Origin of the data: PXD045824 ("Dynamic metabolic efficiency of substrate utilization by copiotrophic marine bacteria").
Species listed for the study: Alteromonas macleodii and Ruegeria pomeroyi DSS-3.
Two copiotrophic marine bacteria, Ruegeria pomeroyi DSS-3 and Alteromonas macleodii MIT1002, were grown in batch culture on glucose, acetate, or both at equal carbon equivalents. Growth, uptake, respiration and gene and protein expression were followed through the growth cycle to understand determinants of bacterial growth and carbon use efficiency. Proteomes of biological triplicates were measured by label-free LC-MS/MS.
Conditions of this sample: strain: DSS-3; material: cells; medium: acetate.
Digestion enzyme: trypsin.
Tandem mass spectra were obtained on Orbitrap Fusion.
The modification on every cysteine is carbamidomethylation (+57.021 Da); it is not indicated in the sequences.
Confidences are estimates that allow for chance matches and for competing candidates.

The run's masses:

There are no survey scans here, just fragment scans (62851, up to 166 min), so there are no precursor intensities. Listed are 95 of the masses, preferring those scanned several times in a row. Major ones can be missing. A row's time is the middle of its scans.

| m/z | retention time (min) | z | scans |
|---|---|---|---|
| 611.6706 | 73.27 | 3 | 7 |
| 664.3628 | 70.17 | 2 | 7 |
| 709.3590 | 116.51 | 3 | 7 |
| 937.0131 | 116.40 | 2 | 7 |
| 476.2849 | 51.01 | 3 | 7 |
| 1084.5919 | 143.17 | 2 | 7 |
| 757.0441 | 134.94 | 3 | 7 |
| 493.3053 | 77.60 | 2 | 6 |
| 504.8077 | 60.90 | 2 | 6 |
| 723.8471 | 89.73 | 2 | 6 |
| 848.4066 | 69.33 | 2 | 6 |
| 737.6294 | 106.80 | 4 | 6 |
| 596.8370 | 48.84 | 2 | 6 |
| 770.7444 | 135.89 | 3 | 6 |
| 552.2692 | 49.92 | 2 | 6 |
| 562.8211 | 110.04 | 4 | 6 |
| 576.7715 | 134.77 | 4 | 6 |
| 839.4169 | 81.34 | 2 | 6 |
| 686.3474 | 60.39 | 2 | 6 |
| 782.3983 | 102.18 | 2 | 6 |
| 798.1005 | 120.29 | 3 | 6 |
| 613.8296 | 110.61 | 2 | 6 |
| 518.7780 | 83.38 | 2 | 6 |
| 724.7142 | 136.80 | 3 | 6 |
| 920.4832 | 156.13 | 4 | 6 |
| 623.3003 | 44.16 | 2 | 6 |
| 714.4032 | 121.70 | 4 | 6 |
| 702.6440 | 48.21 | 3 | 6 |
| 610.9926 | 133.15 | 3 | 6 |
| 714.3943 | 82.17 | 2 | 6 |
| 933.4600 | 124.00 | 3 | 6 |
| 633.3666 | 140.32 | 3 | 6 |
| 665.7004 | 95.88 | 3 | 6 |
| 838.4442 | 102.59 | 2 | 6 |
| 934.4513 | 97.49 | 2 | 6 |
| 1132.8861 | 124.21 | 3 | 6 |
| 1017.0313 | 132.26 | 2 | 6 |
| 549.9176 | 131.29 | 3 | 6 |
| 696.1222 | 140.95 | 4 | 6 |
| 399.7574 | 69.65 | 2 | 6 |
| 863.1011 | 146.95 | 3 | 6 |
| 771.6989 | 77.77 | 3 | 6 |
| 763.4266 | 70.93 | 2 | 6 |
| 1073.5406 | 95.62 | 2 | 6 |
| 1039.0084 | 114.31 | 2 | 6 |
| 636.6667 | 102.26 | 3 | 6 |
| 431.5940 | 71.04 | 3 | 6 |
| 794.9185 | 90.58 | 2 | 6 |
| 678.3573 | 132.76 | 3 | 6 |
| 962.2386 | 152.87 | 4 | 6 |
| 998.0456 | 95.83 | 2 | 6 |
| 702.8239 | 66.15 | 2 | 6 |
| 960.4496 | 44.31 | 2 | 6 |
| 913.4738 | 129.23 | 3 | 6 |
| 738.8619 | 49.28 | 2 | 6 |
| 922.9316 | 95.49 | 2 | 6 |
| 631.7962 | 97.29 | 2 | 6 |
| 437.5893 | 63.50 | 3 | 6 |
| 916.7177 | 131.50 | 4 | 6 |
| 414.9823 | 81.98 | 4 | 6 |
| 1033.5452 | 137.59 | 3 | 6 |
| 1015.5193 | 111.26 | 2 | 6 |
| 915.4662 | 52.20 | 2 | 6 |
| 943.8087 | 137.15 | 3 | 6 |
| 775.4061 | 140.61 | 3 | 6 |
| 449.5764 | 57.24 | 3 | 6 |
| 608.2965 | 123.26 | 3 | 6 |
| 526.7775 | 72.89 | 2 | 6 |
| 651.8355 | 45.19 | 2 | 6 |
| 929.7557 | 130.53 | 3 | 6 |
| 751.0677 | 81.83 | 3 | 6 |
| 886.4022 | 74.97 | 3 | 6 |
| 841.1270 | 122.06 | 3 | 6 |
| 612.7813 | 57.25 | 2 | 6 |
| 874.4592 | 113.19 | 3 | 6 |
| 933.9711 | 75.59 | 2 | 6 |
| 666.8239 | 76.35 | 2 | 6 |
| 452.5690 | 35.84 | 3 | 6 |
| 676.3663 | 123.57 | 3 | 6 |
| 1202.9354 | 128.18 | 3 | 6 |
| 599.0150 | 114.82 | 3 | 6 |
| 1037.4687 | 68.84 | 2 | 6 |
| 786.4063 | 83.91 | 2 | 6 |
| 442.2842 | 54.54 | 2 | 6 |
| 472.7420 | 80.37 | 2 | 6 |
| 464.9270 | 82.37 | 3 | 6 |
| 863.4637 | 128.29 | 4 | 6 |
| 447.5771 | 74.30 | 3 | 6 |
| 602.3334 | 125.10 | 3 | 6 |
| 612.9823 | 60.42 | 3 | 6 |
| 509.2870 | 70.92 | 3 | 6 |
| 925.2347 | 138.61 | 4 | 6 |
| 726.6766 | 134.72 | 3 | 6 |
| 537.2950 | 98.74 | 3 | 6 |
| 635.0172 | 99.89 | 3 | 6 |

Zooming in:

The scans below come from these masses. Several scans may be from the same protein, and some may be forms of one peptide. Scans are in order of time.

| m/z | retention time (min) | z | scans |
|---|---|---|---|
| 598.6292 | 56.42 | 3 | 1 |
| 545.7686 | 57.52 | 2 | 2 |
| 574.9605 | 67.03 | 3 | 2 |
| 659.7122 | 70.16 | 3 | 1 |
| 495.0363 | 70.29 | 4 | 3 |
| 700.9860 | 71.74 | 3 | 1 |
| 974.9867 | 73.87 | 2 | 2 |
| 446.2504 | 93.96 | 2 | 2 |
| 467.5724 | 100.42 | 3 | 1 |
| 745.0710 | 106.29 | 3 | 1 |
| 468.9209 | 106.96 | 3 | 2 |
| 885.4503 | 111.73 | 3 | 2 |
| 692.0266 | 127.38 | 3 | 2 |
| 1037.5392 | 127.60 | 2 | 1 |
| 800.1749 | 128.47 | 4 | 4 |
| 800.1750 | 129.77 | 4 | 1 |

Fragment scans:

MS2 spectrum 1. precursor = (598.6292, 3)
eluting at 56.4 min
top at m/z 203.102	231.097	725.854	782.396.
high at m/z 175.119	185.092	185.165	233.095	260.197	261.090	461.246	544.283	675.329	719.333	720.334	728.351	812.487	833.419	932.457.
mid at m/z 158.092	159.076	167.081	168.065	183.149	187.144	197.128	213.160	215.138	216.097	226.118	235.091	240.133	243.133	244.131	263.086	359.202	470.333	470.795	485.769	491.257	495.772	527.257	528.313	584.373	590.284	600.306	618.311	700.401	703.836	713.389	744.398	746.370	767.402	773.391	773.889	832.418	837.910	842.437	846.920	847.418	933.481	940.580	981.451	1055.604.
Fragment ions:
m/z 175.12: y1
m/z 544.28: y5
m/z 746.37: y7
m/z 618.31: y11++
m/z 675.33: y12++
m/z 725.85: y13++
m/z 782.40: y14++
m/z 846.92: y15++
m/z 231.10: b2
m/z 158.09: y1-NH3
m/z 527.26: y5-NH3
m/z 773.39: y14-H2O++
m/z 773.89: y14-NH3++
m/z 837.91: y15-H2O++
m/z 203.10: a2
m/z 159.08: int(SA)
m/z 187.14: int(IT-CO)
m/z 197.13: int(IT-H2O)
m/z 215.14: int(IT)
m/z 216.10: int(TN)
m/z 243.13: int(EI)
m/z 847.42: y15++ isotope
Leading candidate: TEITNFRGETTPNSAR
Confidence: confident, 99%
Likely also present: AADKDINPILK, charge 2, m/z 599.34; its peaks: y2 260.20, y4 470.33, y5 584.37, y7 812.49, y8 940.58, y9 1055.60

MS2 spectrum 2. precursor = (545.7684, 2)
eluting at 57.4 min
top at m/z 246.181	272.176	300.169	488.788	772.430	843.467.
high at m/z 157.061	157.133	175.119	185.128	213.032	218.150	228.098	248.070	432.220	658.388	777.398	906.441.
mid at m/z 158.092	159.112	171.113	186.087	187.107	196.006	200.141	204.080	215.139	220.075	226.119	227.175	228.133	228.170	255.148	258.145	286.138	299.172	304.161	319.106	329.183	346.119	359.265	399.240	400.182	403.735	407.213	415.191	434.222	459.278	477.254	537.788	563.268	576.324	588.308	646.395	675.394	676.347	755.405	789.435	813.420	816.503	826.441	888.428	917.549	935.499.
Fragment ions:
m/z 175.12: y1
m/z 304.16: y2
m/z 432.22: y3
m/z 658.39: y5
m/z 772.43: y6
m/z 843.47: y7
m/z 248.07: b2
m/z 319.11: b3
m/z 158.09: y1-NH3
m/z 415.19: y3-NH3
m/z 755.41: y6-NH3
m/z 826.44: y7-NH3
m/z 220.08: a2
m/z 299.17: int(ANL)
m/z 346.12: int(CAN)
Leading candidate: SCANLLQER
Confidence: confident, 99%

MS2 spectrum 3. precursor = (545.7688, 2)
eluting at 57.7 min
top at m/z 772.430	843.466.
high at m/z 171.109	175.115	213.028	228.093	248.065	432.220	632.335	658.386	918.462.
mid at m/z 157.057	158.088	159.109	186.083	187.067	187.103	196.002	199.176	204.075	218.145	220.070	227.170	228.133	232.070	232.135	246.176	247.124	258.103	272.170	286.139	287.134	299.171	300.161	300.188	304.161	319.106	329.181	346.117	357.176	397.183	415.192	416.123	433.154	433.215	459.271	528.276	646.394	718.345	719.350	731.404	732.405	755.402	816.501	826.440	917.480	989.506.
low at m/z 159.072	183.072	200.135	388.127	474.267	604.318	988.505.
Same precursor as scan 2 and at about the same time. Recurring here: that scan's b3, y2, y3, y5, y6 and y7.
Fragment ions:
m/z 304.16: y2
m/z 432.22: y3
m/z 658.39: y5
m/z 772.43: y6
m/z 843.47: y7
m/z 319.11: b3
m/z 287.13: y2-NH3
m/z 415.19: y3-NH3
m/z 528.28: y4-NH3
m/z 755.40: y6-NH3
m/z 826.44: y7-NH3
m/z 416.12: b4-NH3
m/z 299.17: int(ANL)
m/z 346.12: int(CAN)
Leading candidate: SCANLLQER
Confidence: confident, 99%
Likely also present: VAGEVSALEGR, charge 2, m/z 544.29; its peaks: b3 228.13, b4 357.18, y4 474.27, y6 632.34, y7 731.40, y10 988.51

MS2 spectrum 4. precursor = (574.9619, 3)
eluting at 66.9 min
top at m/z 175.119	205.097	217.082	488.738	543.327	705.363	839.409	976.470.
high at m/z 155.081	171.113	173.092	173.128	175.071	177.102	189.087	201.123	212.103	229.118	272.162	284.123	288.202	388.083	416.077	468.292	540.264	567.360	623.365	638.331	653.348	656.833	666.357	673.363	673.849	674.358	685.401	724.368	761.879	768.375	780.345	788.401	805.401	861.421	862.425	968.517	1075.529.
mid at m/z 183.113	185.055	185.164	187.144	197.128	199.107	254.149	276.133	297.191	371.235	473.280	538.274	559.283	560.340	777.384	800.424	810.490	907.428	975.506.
Fragment ions:
m/z 175.12: y1
m/z 540.26: y5
m/z 653.35: y6
m/z 768.38: y7
m/z 839.41: y8
m/z 976.47: y9
m/z 488.74: y9++
m/z 1075.53: y10
m/z 538.27: y10++
m/z 638.33: y12++
m/z 673.85: y13++
m/z 724.37: y14++
m/z 788.40: y16++
m/z 205.10: b2
m/z 276.13: b3
m/z 177.10: a2
m/z 254.15: int(ASL-H2O)
m/z 272.16: int(ASL)
Leading candidate: FGATASLVHADLGGHNR
Confidence: confident, 99%

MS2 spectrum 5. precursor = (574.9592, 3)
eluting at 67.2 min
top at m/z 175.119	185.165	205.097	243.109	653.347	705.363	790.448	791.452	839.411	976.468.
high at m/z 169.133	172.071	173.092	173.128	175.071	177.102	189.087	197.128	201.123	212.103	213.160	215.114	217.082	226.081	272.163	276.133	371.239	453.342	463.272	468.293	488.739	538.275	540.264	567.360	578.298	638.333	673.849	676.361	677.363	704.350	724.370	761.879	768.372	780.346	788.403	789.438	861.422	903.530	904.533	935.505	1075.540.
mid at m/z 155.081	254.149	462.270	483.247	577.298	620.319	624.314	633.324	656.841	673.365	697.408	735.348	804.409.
The same precursor as scan 4 and at about the same time. Recurring here: that scan's y9, y9++, y10, y10++, y12++, y13++, y14++ and y16++.
Fragment ions:
m/z 175.12: y1
m/z 483.25: y4
m/z 540.26: y5
m/z 653.35: y6
m/z 768.37: y7
m/z 839.41: y8
m/z 976.47: y9
m/z 488.74: y9++
m/z 1075.54: y10
m/z 538.28: y10++
m/z 638.33: y12++
m/z 673.85: y13++
m/z 724.37: y14++
m/z 788.40: y16++
m/z 205.10: b2
m/z 276.13: b3
m/z 177.10: a2
m/z 254.15: int(ASL-H2O)
m/z 272.16: int(ASL)
Leading candidate: FGATASLVHADLGGHNR
Confidence: confident, 99%

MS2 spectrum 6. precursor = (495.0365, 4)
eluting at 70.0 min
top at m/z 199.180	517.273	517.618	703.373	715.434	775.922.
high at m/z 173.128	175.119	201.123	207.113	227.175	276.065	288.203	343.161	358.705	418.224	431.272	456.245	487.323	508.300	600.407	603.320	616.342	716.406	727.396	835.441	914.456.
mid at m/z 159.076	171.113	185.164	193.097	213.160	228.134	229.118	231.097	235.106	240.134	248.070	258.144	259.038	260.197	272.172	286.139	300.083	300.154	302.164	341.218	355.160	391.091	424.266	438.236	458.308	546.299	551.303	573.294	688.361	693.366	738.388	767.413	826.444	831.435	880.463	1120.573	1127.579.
Fragment ions:
m/z 175.12: y1
m/z 431.27: y3
m/z 546.30: y4
m/z 603.32: y5
m/z 302.16: y5++
m/z 716.41: y6
m/z 358.71: y6++
m/z 831.44: y7
m/z 1127.58: y11
m/z 727.40: y14++
m/z 775.92: y15++
m/z 517.62: y15+++
m/z 826.44: y16++
m/z 551.30: y16+++
m/z 227.18: b2
m/z 767.41: y15-NH3++
m/z 199.18: a2
m/z 286.14: int(DLG)
m/z 300.15: int(ADL)
m/z 424.27: int(PGIR)
Leading candidate: LIVTPGIRPAGADLGDQKR
Confidence: confident, 99%

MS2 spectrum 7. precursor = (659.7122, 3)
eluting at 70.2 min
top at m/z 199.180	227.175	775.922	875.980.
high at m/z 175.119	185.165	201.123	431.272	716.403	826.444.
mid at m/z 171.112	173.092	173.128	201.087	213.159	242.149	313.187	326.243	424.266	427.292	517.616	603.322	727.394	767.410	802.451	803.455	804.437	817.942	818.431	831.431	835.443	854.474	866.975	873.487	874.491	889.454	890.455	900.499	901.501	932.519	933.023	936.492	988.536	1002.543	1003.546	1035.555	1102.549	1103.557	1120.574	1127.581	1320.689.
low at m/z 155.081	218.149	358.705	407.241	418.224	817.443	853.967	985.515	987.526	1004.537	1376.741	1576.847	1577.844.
Same neutral mass as scan 6, in a different charge state and at about the same time. Recurring here: that scan's y5, y6, y6++, y7, y11, y14++, y15++ and y16++.
Fragment ions:
m/z 175.12: y1
m/z 431.27: y3
m/z 603.32: y5
m/z 716.40: y6
m/z 358.71: y6++
m/z 831.43: y7
m/z 1127.58: y11
m/z 727.39: y14++
m/z 775.92: y15++
m/z 826.44: y16++
m/z 875.98: y17++
m/z 932.52: y18++
m/z 227.18: b2
m/z 326.24: b3
m/z 427.29: b4
m/z 767.41: y15-NH3++
m/z 817.44: y16-H2O++
m/z 866.98: y17-H2O++
m/z 199.18: a2
m/z 155.08: int(PG)
m/z 171.11: int(GI)
m/z 173.13: int(VT-CO)
m/z 185.17: int(IV-CO)
m/z 201.12: int(VT)
m/z 213.16: int(IV)
m/z 424.27: int(PGIR)
m/z 933.02: y18++ isotope
Leading candidate: LIVTPGIRPAGADLGDQKR
Confidence: confident, 99%

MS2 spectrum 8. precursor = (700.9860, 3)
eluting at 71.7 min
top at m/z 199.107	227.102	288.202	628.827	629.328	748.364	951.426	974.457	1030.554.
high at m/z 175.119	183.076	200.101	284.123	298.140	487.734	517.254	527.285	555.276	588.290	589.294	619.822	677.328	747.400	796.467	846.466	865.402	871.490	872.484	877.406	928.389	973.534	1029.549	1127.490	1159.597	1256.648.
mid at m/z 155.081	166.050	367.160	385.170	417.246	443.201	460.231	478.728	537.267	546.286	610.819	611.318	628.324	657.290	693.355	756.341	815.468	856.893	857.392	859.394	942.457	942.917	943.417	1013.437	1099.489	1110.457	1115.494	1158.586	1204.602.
Fragment ions:
m/z 175.12: y1
m/z 288.20: y2
m/z 417.25: y3
m/z 546.29: y4
m/z 677.33: y5
m/z 748.36: y6
m/z 877.41: y7
m/z 974.46: y8
m/z 487.73: y8++
m/z 865.40: y15++
m/z 951.43: y17++
m/z 200.10: b2
m/z 657.29: b6
m/z 443.20: b8++
m/z 1013.44: b10
m/z 1127.49: b11
m/z 859.39: y7-H2O
m/z 478.73: y8-H2O++
m/z 856.89: y15-NH3++
m/z 942.92: y17-NH3++
m/z 183.08: b2-NH3
m/z 1110.46: b11-NH3
m/z 1099.49: a11
m/z 298.14: int(PEA)
m/z 857.39: y15-NH3++ isotope
m/z 943.42: y17-NH3++ isotope
Leading candidate: AQGDERPMAGNPEAMEELR
Confidence: confident, 99%

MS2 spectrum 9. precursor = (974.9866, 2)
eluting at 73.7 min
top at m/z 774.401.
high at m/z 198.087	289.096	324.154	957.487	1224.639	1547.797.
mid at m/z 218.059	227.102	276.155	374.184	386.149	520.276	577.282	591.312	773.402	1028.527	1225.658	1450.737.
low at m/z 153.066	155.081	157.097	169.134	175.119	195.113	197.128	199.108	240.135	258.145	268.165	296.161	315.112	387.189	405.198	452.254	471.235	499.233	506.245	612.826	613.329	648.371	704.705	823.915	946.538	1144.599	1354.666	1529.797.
Fragment ions:
m/z 276.16: y2
m/z 405.20: y3
m/z 506.25: y4
m/z 577.28: y5
m/z 773.40: y7
m/z 957.49: y9
m/z 1028.53: y10
m/z 1224.64: y12
m/z 612.83: y12++
m/z 1450.74: y14
m/z 1547.80: y15
m/z 774.40: y15++
m/z 218.06: b2
m/z 289.10: b3
m/z 499.23: b5
m/z 258.15: y2-H2O
m/z 387.19: y3-H2O
m/z 471.24: a5
m/z 169.13: int(PV-CO)
m/z 195.11: int(PP)
m/z 197.13: int(PV)
m/z 199.11: int(PE-CO)
m/z 227.10: int(PE)
m/z 268.17: int(PVA)
m/z 324.15: int(PPE)
m/z 520.28: int(PPEPV)
m/z 591.31: int(PPEPVA)
m/z 613.33: y12++ isotope
Leading candidate: GCALPPEPVAPSPVATEEK
Confidence: confident, 99%

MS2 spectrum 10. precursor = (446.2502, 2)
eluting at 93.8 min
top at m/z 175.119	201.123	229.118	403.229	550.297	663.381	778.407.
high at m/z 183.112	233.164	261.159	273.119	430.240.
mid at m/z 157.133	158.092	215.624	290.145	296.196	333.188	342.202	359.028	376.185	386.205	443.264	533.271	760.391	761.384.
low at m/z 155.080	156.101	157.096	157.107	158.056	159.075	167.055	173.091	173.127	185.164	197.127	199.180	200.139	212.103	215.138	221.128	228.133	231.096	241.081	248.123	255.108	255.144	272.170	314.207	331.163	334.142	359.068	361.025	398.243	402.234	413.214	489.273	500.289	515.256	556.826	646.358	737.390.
Fragment ions:
m/z 175.12: y1
m/z 290.15: y2
m/z 403.23: y3
m/z 550.30: y4
m/z 663.38: y5
m/z 778.41: y6
m/z 229.12: b2
m/z 342.20: b3
m/z 489.27: b4
m/z 157.11: y1-H2O
m/z 158.09: y1-NH3
m/z 273.12: y2-NH3
m/z 386.21: y3-NH3
m/z 533.27: y4-NH3
m/z 646.36: y5-NH3
m/z 760.39: y6-H2O
m/z 761.38: y6-NH3
m/z 201.12: a2
m/z 314.21: a3
m/z 233.16: int(LF-CO)
m/z 261.16: int(LF)
m/z 376.19: int(DLF)
Leading candidate: LDLFIDR
Confidence: confident, 99%

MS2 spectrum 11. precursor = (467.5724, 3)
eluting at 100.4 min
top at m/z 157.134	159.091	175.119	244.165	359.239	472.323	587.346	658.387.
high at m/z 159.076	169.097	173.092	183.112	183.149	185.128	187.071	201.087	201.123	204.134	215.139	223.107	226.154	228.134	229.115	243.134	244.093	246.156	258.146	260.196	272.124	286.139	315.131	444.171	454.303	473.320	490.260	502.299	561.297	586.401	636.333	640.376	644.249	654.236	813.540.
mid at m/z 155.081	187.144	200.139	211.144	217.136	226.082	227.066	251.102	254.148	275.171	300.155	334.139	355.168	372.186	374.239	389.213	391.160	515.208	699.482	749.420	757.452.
Fragment ions:
m/z 175.12: y1
m/z 246.16: y2
m/z 359.24: y3
m/z 472.32: y4
m/z 587.35: y5
m/z 658.39: y6
m/z 757.45: y7
m/z 244.09: b2
m/z 315.13: b3
m/z 444.17: b4
m/z 515.21: b5
m/z 644.25: b6
m/z 640.38: y6-H2O
m/z 226.08: b2-H2O
m/z 227.07: b2-NH3
m/z 272.12: int(AEA)
m/z 286.14: int(VAD)
Leading candidate: DQAEAEVADLIAR
Confidence: confident, 99%
Likely also present: GELDGLNLIGLKR, charge 3, m/z 466.61; its peaks: b2 187.07, b3 300.16, y4 473.32, y5 586.40, y6 699.48

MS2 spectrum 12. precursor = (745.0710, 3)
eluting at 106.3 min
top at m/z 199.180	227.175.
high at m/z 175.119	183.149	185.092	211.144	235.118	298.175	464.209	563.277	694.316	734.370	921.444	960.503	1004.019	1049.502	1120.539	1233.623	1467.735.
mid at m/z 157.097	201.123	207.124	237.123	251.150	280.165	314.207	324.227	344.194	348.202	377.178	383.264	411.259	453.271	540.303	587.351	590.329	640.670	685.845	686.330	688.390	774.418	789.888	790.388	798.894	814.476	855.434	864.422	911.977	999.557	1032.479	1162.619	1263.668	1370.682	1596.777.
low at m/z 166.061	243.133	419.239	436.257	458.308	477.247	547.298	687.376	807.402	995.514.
Fragment ions:
m/z 175.12: y1
m/z 377.18: y3
m/z 464.21: y4
m/z 563.28: y5
m/z 694.32: y6
m/z 807.40: y7
m/z 864.42: y8
m/z 921.44: y9
m/z 1049.50: y10
m/z 1120.54: y11
m/z 1233.62: y12
m/z 1370.68: y13
m/z 685.85: y13++
m/z 1467.74: y14
m/z 734.37: y14++
m/z 1596.78: y15
m/z 798.89: y15++
m/z 855.43: y16++
m/z 911.98: y17++
m/z 960.50: y18++
m/z 640.67: y18+++
m/z 1004.02: y19++
m/z 227.18: b2
m/z 314.21: b3
m/z 411.26: b4
m/z 1032.48: y10-NH3
m/z 789.89: y15-H2O++
m/z 995.51: y19-NH3++
m/z 199.18: a2
m/z 383.26: a4
m/z 157.10: int(SP-CO)
m/z 183.15: int(PL-CO)
m/z 185.09: int(SP)
m/z 201.12: int(IS)
m/z 207.12: int(PH-CO)
m/z 211.14: int(PL)
m/z 235.12: int(PH)
m/z 243.13: int(IE)
m/z 251.15: int(HL)
m/z 280.17: int(ISP-H2O)
m/z 298.18: int(ISP)
m/z 324.23: int(PLI)
m/z 348.20: int(PHL)
m/z 419.24: int(PHLA)
m/z 453.27: int(PLIE)
m/z 477.25: int(IEPH)
m/z 547.30: int(PHLAQ)
m/z 790.39: y15-H2O++ isotope
Leading candidate: LISPLIEPHLAQGGLMVSSDR
Confidence: confident, 99%

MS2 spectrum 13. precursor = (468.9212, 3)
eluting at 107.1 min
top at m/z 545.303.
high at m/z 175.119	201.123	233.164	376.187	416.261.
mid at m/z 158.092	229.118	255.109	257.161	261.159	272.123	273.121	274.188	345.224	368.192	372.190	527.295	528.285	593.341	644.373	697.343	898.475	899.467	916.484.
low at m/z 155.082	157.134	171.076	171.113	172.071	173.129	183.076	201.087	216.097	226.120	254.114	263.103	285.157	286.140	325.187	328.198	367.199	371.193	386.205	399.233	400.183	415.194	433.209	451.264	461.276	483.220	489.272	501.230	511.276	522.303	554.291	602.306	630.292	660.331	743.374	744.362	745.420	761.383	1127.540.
Fragment ions:
m/z 175.12: y1
m/z 274.19: y2
m/z 345.22: y3
m/z 416.26: y4
m/z 545.30: y5
m/z 644.37: y6
m/z 745.42: y7
m/z 916.48: y9
m/z 261.16: b2
m/z 376.19: b3
m/z 489.27: b4
m/z 660.33: b6
m/z 761.38: b7
m/z 158.09: y1-NH3
m/z 257.16: y2-NH3
m/z 328.20: y3-NH3
m/z 399.23: y4-NH3
m/z 527.30: y5-H2O
m/z 898.48: y9-H2O
m/z 528.29: b5-H2O
m/z 743.37: b7-H2O
m/z 744.36: b7-NH3
m/z 233.16: a2
m/z 461.28: a4
m/z 171.11: int(IG)
m/z 172.07: int(GN)
m/z 173.13: int(TV-CO)
m/z 183.08: int(EA-H2O)
m/z 201.09: int(EA)
m/z 201.12: int(TV)
m/z 216.10: int(NT)
m/z 229.12: int(DI)
m/z 254.11: int(EAA-H2O)
m/z 255.11: int(GNT-H2O)
m/z 263.10: int(FD)
m/z 272.12: int(EAA)
m/z 273.12: int(GNT)
m/z 285.16: int(IGN)
m/z 286.14: int(DIG)
m/z 371.19: int(VEAA)
m/z 372.19: int(GNTV)
m/z 386.21: int(IGNT)
m/z 400.18: int(DIGN)
m/z 433.21: int(FDIG)
Leading candidate: LFDIGNTVEAAVR
Confidence: confident, 99%

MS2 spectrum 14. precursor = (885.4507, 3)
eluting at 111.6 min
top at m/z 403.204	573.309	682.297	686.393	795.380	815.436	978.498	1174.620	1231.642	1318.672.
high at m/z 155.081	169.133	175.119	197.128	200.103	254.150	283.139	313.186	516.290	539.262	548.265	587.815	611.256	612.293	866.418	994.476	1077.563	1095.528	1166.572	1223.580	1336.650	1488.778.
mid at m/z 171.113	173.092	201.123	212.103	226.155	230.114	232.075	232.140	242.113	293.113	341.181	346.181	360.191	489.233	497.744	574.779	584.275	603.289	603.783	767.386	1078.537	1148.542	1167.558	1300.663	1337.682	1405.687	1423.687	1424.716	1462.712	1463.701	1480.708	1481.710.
Fragment ions:
m/z 175.12: y1
m/z 232.14: y2
m/z 346.18: y3
m/z 403.20: y4
m/z 516.29: y5
m/z 573.31: y6
m/z 686.39: y7
m/z 815.44: y8
m/z 978.50: y9
m/z 1077.56: y10
m/z 1174.62: y11
m/z 587.82: y11++
m/z 1231.64: y12
m/z 1318.67: y13
m/z 1488.78: y15
m/z 232.08: b2
m/z 611.26: b5
m/z 682.30: b6
m/z 795.38: b7
m/z 866.42: b8
m/z 994.48: b9
m/z 497.74: b9++
m/z 1095.53: b10
m/z 548.27: b10++
m/z 1223.58: b12
m/z 612.29: b12++
m/z 1423.69: b14
m/z 1480.71: b15
m/z 1300.66: y13-H2O
m/z 489.23: b9-NH3++
m/z 539.26: b10-H2O++
m/z 1148.54: b11-H2O
m/z 574.78: b11-H2O++
m/z 603.29: b12-H2O++
m/z 603.78: b12-NH3++
m/z 1405.69: b14-H2O
m/z 1462.71: b15-H2O
m/z 1463.70: b15-NH3
m/z 767.39: a7
m/z 155.08: int(GP)
m/z 169.13: int(PV-CO)
m/z 171.11: int(GL)
m/z 173.09: int(TA)
m/z 197.13: int(PV)
m/z 200.10: int(AQ)
m/z 201.12: int(LS)
m/z 212.10: int(QT-H2O)
m/z 230.11: int(QT)
m/z 242.11: int(SGP)
m/z 254.15: int(GPV)
m/z 293.11: int(YE)
m/z 313.19: int(IAQ)
m/z 341.18: int(SGPV)
m/z 360.19: int(PVY)
m/z 1481.71: b15 isotope
Leading candidate: ACLEHAIAQTAGLSGPVYELGLGNGR
Confidence: confident, 99%

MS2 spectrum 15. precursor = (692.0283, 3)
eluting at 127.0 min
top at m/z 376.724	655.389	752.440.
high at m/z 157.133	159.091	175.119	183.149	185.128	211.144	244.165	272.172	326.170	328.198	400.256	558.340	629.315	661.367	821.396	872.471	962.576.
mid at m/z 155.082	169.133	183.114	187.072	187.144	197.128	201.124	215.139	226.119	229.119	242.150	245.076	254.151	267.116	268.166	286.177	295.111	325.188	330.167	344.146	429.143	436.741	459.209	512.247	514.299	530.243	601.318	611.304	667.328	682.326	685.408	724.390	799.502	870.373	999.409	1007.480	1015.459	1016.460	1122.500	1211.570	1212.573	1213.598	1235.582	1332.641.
Fragment ions:
m/z 175.12: y1
m/z 558.34: y6
m/z 655.39: y7
m/z 328.20: y7++
m/z 752.44: y8
m/z 376.72: y8++
m/z 962.58: y10
m/z 295.11: b2
m/z 870.37: b7
m/z 999.41: b8
m/z 267.12: a2
m/z 226.12: int(PGA)
m/z 325.19: int(PGAV)
Leading candidate: MYFEGLEELPLPPGAVVGR
Confidence: fairly confident, 90%
Likely also present: AITIDEVPLDWCFNPGVK, charge 3, m/z 692.01; its peaks: b2 185.13, b3 286.18, y4 400.26, y5 514.30, y6 661.37, y7 821.40, y8 1007.48, y9 1122.50, y10 1235.58, y11 1332.64

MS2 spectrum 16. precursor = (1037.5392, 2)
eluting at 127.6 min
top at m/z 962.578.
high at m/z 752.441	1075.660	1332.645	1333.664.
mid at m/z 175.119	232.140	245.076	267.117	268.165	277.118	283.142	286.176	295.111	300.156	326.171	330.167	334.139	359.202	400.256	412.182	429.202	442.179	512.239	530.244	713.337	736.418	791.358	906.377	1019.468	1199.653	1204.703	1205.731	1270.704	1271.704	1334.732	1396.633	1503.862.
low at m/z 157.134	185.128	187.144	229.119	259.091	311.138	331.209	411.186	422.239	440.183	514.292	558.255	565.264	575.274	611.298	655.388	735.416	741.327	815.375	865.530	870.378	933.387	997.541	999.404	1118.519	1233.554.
Same neutral mass as scan 15, in a different charge state. Shared peaks include that scan's b2, b7, b8, y1, y7, y8 and y10.
Fragment ions:
m/z 175.12: y1
m/z 232.14: y2
m/z 331.21: y3
m/z 655.39: y7
m/z 752.44: y8
m/z 865.53: y9
m/z 962.58: y10
m/z 1075.66: y11
m/z 1204.70: y12
m/z 1503.86: y15
m/z 295.11: b2
m/z 442.18: b3
m/z 741.33: b6
m/z 870.38: b7
m/z 999.40: b8
m/z 735.42: y8-NH3
m/z 267.12: a2
m/z 713.34: a6
m/z 259.09: int(EE)
m/z 277.12: int(FE)
m/z 283.14: int(YF-CO)
m/z 300.16: int(EGL)
m/z 311.14: int(YF)
m/z 334.14: int(FEG)
m/z 422.24: int(PPGAV)
m/z 440.18: int(YFE)
Leading candidate: MYFEGLEELPLPPGAVVGR
Confidence: confident, 99%
Likely also present: ATLEMALM[Oxidation]GDGVPANEVYDVLDTDEGVDR, charge 3, m/z 1037.80; its peaks: b3 286.18, y5 575.27, y7 791.36, y8 906.38, y9 1019.47, y11 1233.55

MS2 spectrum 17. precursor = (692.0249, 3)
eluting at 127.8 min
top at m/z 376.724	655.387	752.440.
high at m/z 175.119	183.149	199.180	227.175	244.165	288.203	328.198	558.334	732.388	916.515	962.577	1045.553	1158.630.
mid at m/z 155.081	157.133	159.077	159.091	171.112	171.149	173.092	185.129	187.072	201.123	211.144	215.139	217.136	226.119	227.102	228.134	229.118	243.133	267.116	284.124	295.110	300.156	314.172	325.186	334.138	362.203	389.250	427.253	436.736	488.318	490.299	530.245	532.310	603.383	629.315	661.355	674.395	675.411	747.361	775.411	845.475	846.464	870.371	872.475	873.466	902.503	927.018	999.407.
The same precursor as scan 15. Recurring here: that scan's b8, y1, y6, y7, y7++, y8, y8++ and y10.
Fragment ions:
m/z 175.12: y1
m/z 558.33: y6
m/z 655.39: y7
m/z 328.20: y7++
m/z 752.44: y8
m/z 376.72: y8++
m/z 962.58: y10
m/z 295.11: b2
m/z 870.37: b7
m/z 999.41: b8
m/z 267.12: a2
m/z 226.12: int(PGA)
m/z 228.13: int(GAV)
m/z 300.16: int(EGL)
m/z 325.19: int(PGAV)
m/z 334.14: int(FEG)
Leading candidate: MYFEGLEELPLPPGAVVGR
Confidence: fairly confident, 90%

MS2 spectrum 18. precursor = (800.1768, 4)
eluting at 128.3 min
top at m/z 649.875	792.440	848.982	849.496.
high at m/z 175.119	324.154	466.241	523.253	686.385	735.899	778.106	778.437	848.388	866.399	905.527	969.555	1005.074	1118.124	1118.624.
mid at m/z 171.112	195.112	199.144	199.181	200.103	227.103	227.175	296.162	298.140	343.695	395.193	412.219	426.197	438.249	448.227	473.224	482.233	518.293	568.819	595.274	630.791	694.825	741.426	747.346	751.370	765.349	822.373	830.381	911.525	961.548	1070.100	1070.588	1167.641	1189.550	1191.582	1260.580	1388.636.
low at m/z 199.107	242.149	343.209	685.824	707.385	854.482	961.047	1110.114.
Fragment ions:
m/z 175.12: y1
m/z 518.29: y4
m/z 686.39: y6
m/z 343.70: y6++
m/z 649.88: y11++
m/z 707.39: y12++
m/z 735.90: y13++
m/z 792.44: y14++
m/z 848.98: y15++
m/z 905.53: y16++
m/z 969.56: y17++
m/z 1005.07: y18++
m/z 1118.12: y20++
m/z 778.11: y21+++
m/z 171.11: b2
m/z 242.15: b3
m/z 466.24: b5
m/z 765.35: b8
m/z 866.40: b9
m/z 482.23: b10++
m/z 1189.55: b12
m/z 595.27: b12++
m/z 1260.58: b13
m/z 630.79: b13++
m/z 1388.64: b14
m/z 694.83: b14++
m/z 751.37: b15++
m/z 1167.64: y10-H2O
m/z 961.05: y17-NH3++
m/z 448.23: b5-H2O
m/z 747.35: b8-H2O
m/z 848.39: b9-H2O
m/z 473.22: b10-H2O++
m/z 685.82: b14-H2O++
m/z 438.25: a5
m/z 195.11: int(PP)
m/z 199.11: int(TP)
m/z 199.18: int(LI-CO)
m/z 200.10: int(AQ)
m/z 227.10: int(PE)
m/z 227.18: int(LI)
m/z 296.16: int(TPP)
m/z 298.14: int(PEA)
m/z 324.15: int(PPE)
m/z 395.19: int(PPEA)
m/z 426.20: int(PEAQ)
m/z 523.25: int(PPEAQ)
m/z 778.44: y21+++ isotope
m/z 961.55: y17-NH3++ isotope
m/z 1118.62: y20++ isotope
Leading candidate: AVASHPDSTPPEAQLILGDIRETLPATLER
Confidence: confident, 99%

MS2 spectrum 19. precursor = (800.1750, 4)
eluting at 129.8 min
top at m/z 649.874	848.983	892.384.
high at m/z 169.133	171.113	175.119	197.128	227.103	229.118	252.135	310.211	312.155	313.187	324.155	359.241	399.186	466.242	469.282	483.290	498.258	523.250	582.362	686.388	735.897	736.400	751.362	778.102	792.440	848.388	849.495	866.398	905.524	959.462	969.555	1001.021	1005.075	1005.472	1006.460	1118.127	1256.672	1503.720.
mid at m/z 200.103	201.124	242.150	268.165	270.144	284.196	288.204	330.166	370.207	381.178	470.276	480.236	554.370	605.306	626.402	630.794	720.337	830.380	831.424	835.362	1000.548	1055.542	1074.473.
Same precursor as scan 18. Recurring here: scan 18's y13++, y14++, y15++, y16++, y17++, y18++, y20++ and y21+++.
Fragment ions:
m/z 175.12: y1
m/z 686.39: y6
m/z 649.87: y11++
m/z 735.90: y13++
m/z 792.44: y14++
m/z 848.98: y15++
m/z 905.52: y16++
m/z 969.56: y17++
m/z 1005.08: y18++
m/z 1118.13: y20++
m/z 778.10: y21+++
m/z 171.11: b2
m/z 242.15: b3
m/z 466.24: b5
m/z 866.40: b9
m/z 630.79: b13++
m/z 751.36: b15++
m/z 848.39: b9-H2O
m/z 200.10: int(AQ)
m/z 201.12: int(DI-CO)
m/z 227.10: int(PE)
m/z 229.12: int(DI)
m/z 252.14: int(PAT-H2O)
m/z 270.14: int(PAT)
m/z 284.20: int(ILG)
m/z 313.19: int(AQL)
m/z 324.16: int(PPE)
m/z 523.25: int(PPEAQ)
m/z 736.40: y13++ isotope
Leading candidate: AVASHPDSTPPEAQLILGDIRETLPATLER
Confidence: fairly confident, 90%

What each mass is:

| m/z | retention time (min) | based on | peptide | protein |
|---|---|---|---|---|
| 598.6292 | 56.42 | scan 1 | TEITNFRGETTPNSAR | aroK |
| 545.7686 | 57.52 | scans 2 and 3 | SCANLLQER | Lipoprotein, putative (Q5LRT1) |
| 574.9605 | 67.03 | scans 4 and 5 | FGATASLVHADLGGHNR | S-adenosyl-L-methionine methyltransferase (Q5LVY3) |
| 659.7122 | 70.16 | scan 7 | LIVTPGIRPAGADLGDQKR | pyrF |
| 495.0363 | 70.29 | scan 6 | LIVTPGIRPAGADLGDQKR | pyrF |
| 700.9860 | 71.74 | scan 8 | AQGDERPMAGNPEAMEELR | aroK |
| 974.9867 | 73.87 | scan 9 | GCALPPEPVAPSPVATEEK | Lipoprotein, putative (Q5LRT1) |
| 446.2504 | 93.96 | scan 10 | LDLFIDR | S-adenosyl-L-methionine methyltransferase (Q5LVY3) |
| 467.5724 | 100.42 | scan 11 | DQAEAEVADLIAR | aroK |
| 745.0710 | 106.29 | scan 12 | LISPLIEPHLAQGGLMVSSDR | S-adenosyl-L-methionine methyltransferase (Q5LVY3) |
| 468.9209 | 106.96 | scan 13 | LFDIGNTVEAAVR | pyrF |
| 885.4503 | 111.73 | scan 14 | ACLEHAIAQTAGLSGPVYELGLGNGR | S-adenosyl-L-methionine methyltransferase (Q5LVY3) |
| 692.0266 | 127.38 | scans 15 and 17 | MYFEGLEELPLPPGAVVGR | S-adenosyl-L-methionine methyltransferase (Q5LVY3) |
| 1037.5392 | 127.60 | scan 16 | MYFEGLEELPLPPGAVVGR | S-adenosyl-L-methionine methyltransferase (Q5LVY3) |
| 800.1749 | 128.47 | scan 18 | AVASHPDSTPPEAQLILGDIRETLPATLER | S-adenosyl-L-methionine methyltransferase (Q5LVY3) |
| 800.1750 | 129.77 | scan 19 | AVASHPDSTPPEAQLILGDIRETLPATLER | S-adenosyl-L-methionine methyltransferase (Q5LVY3) |

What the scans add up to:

- Scans 1, 8 and 11: 3 peptides of Shikimate kinase (aroK, Q5LM60). These scans cover residues 2-30 and 245-263 of its 305 residues.
- Scans 2, 3 and 9: 2 peptides of Lipoprotein, putative (SPO2044, Q5LRT1). These scans cover residues 40-48 and 115-133 of its 139 residues.
- Scans 4, 5, 10, 12, 14, 15, 16, 17, 18 and 19: 6 peptides of S-adenosyl-L-methionine methyltransferase (SPO0562, Q5LVY3). These scans cover residues 15-21, 27-52, 72-118 and 127-166 of its 173 residues.
- Scans 6, 7 and 13: 2 peptides of Orotidine 5'-phosphate decarboxylase (pyrF, Q5LND3). These scans cover residues 65-77 and 173-191 of its 240 residues.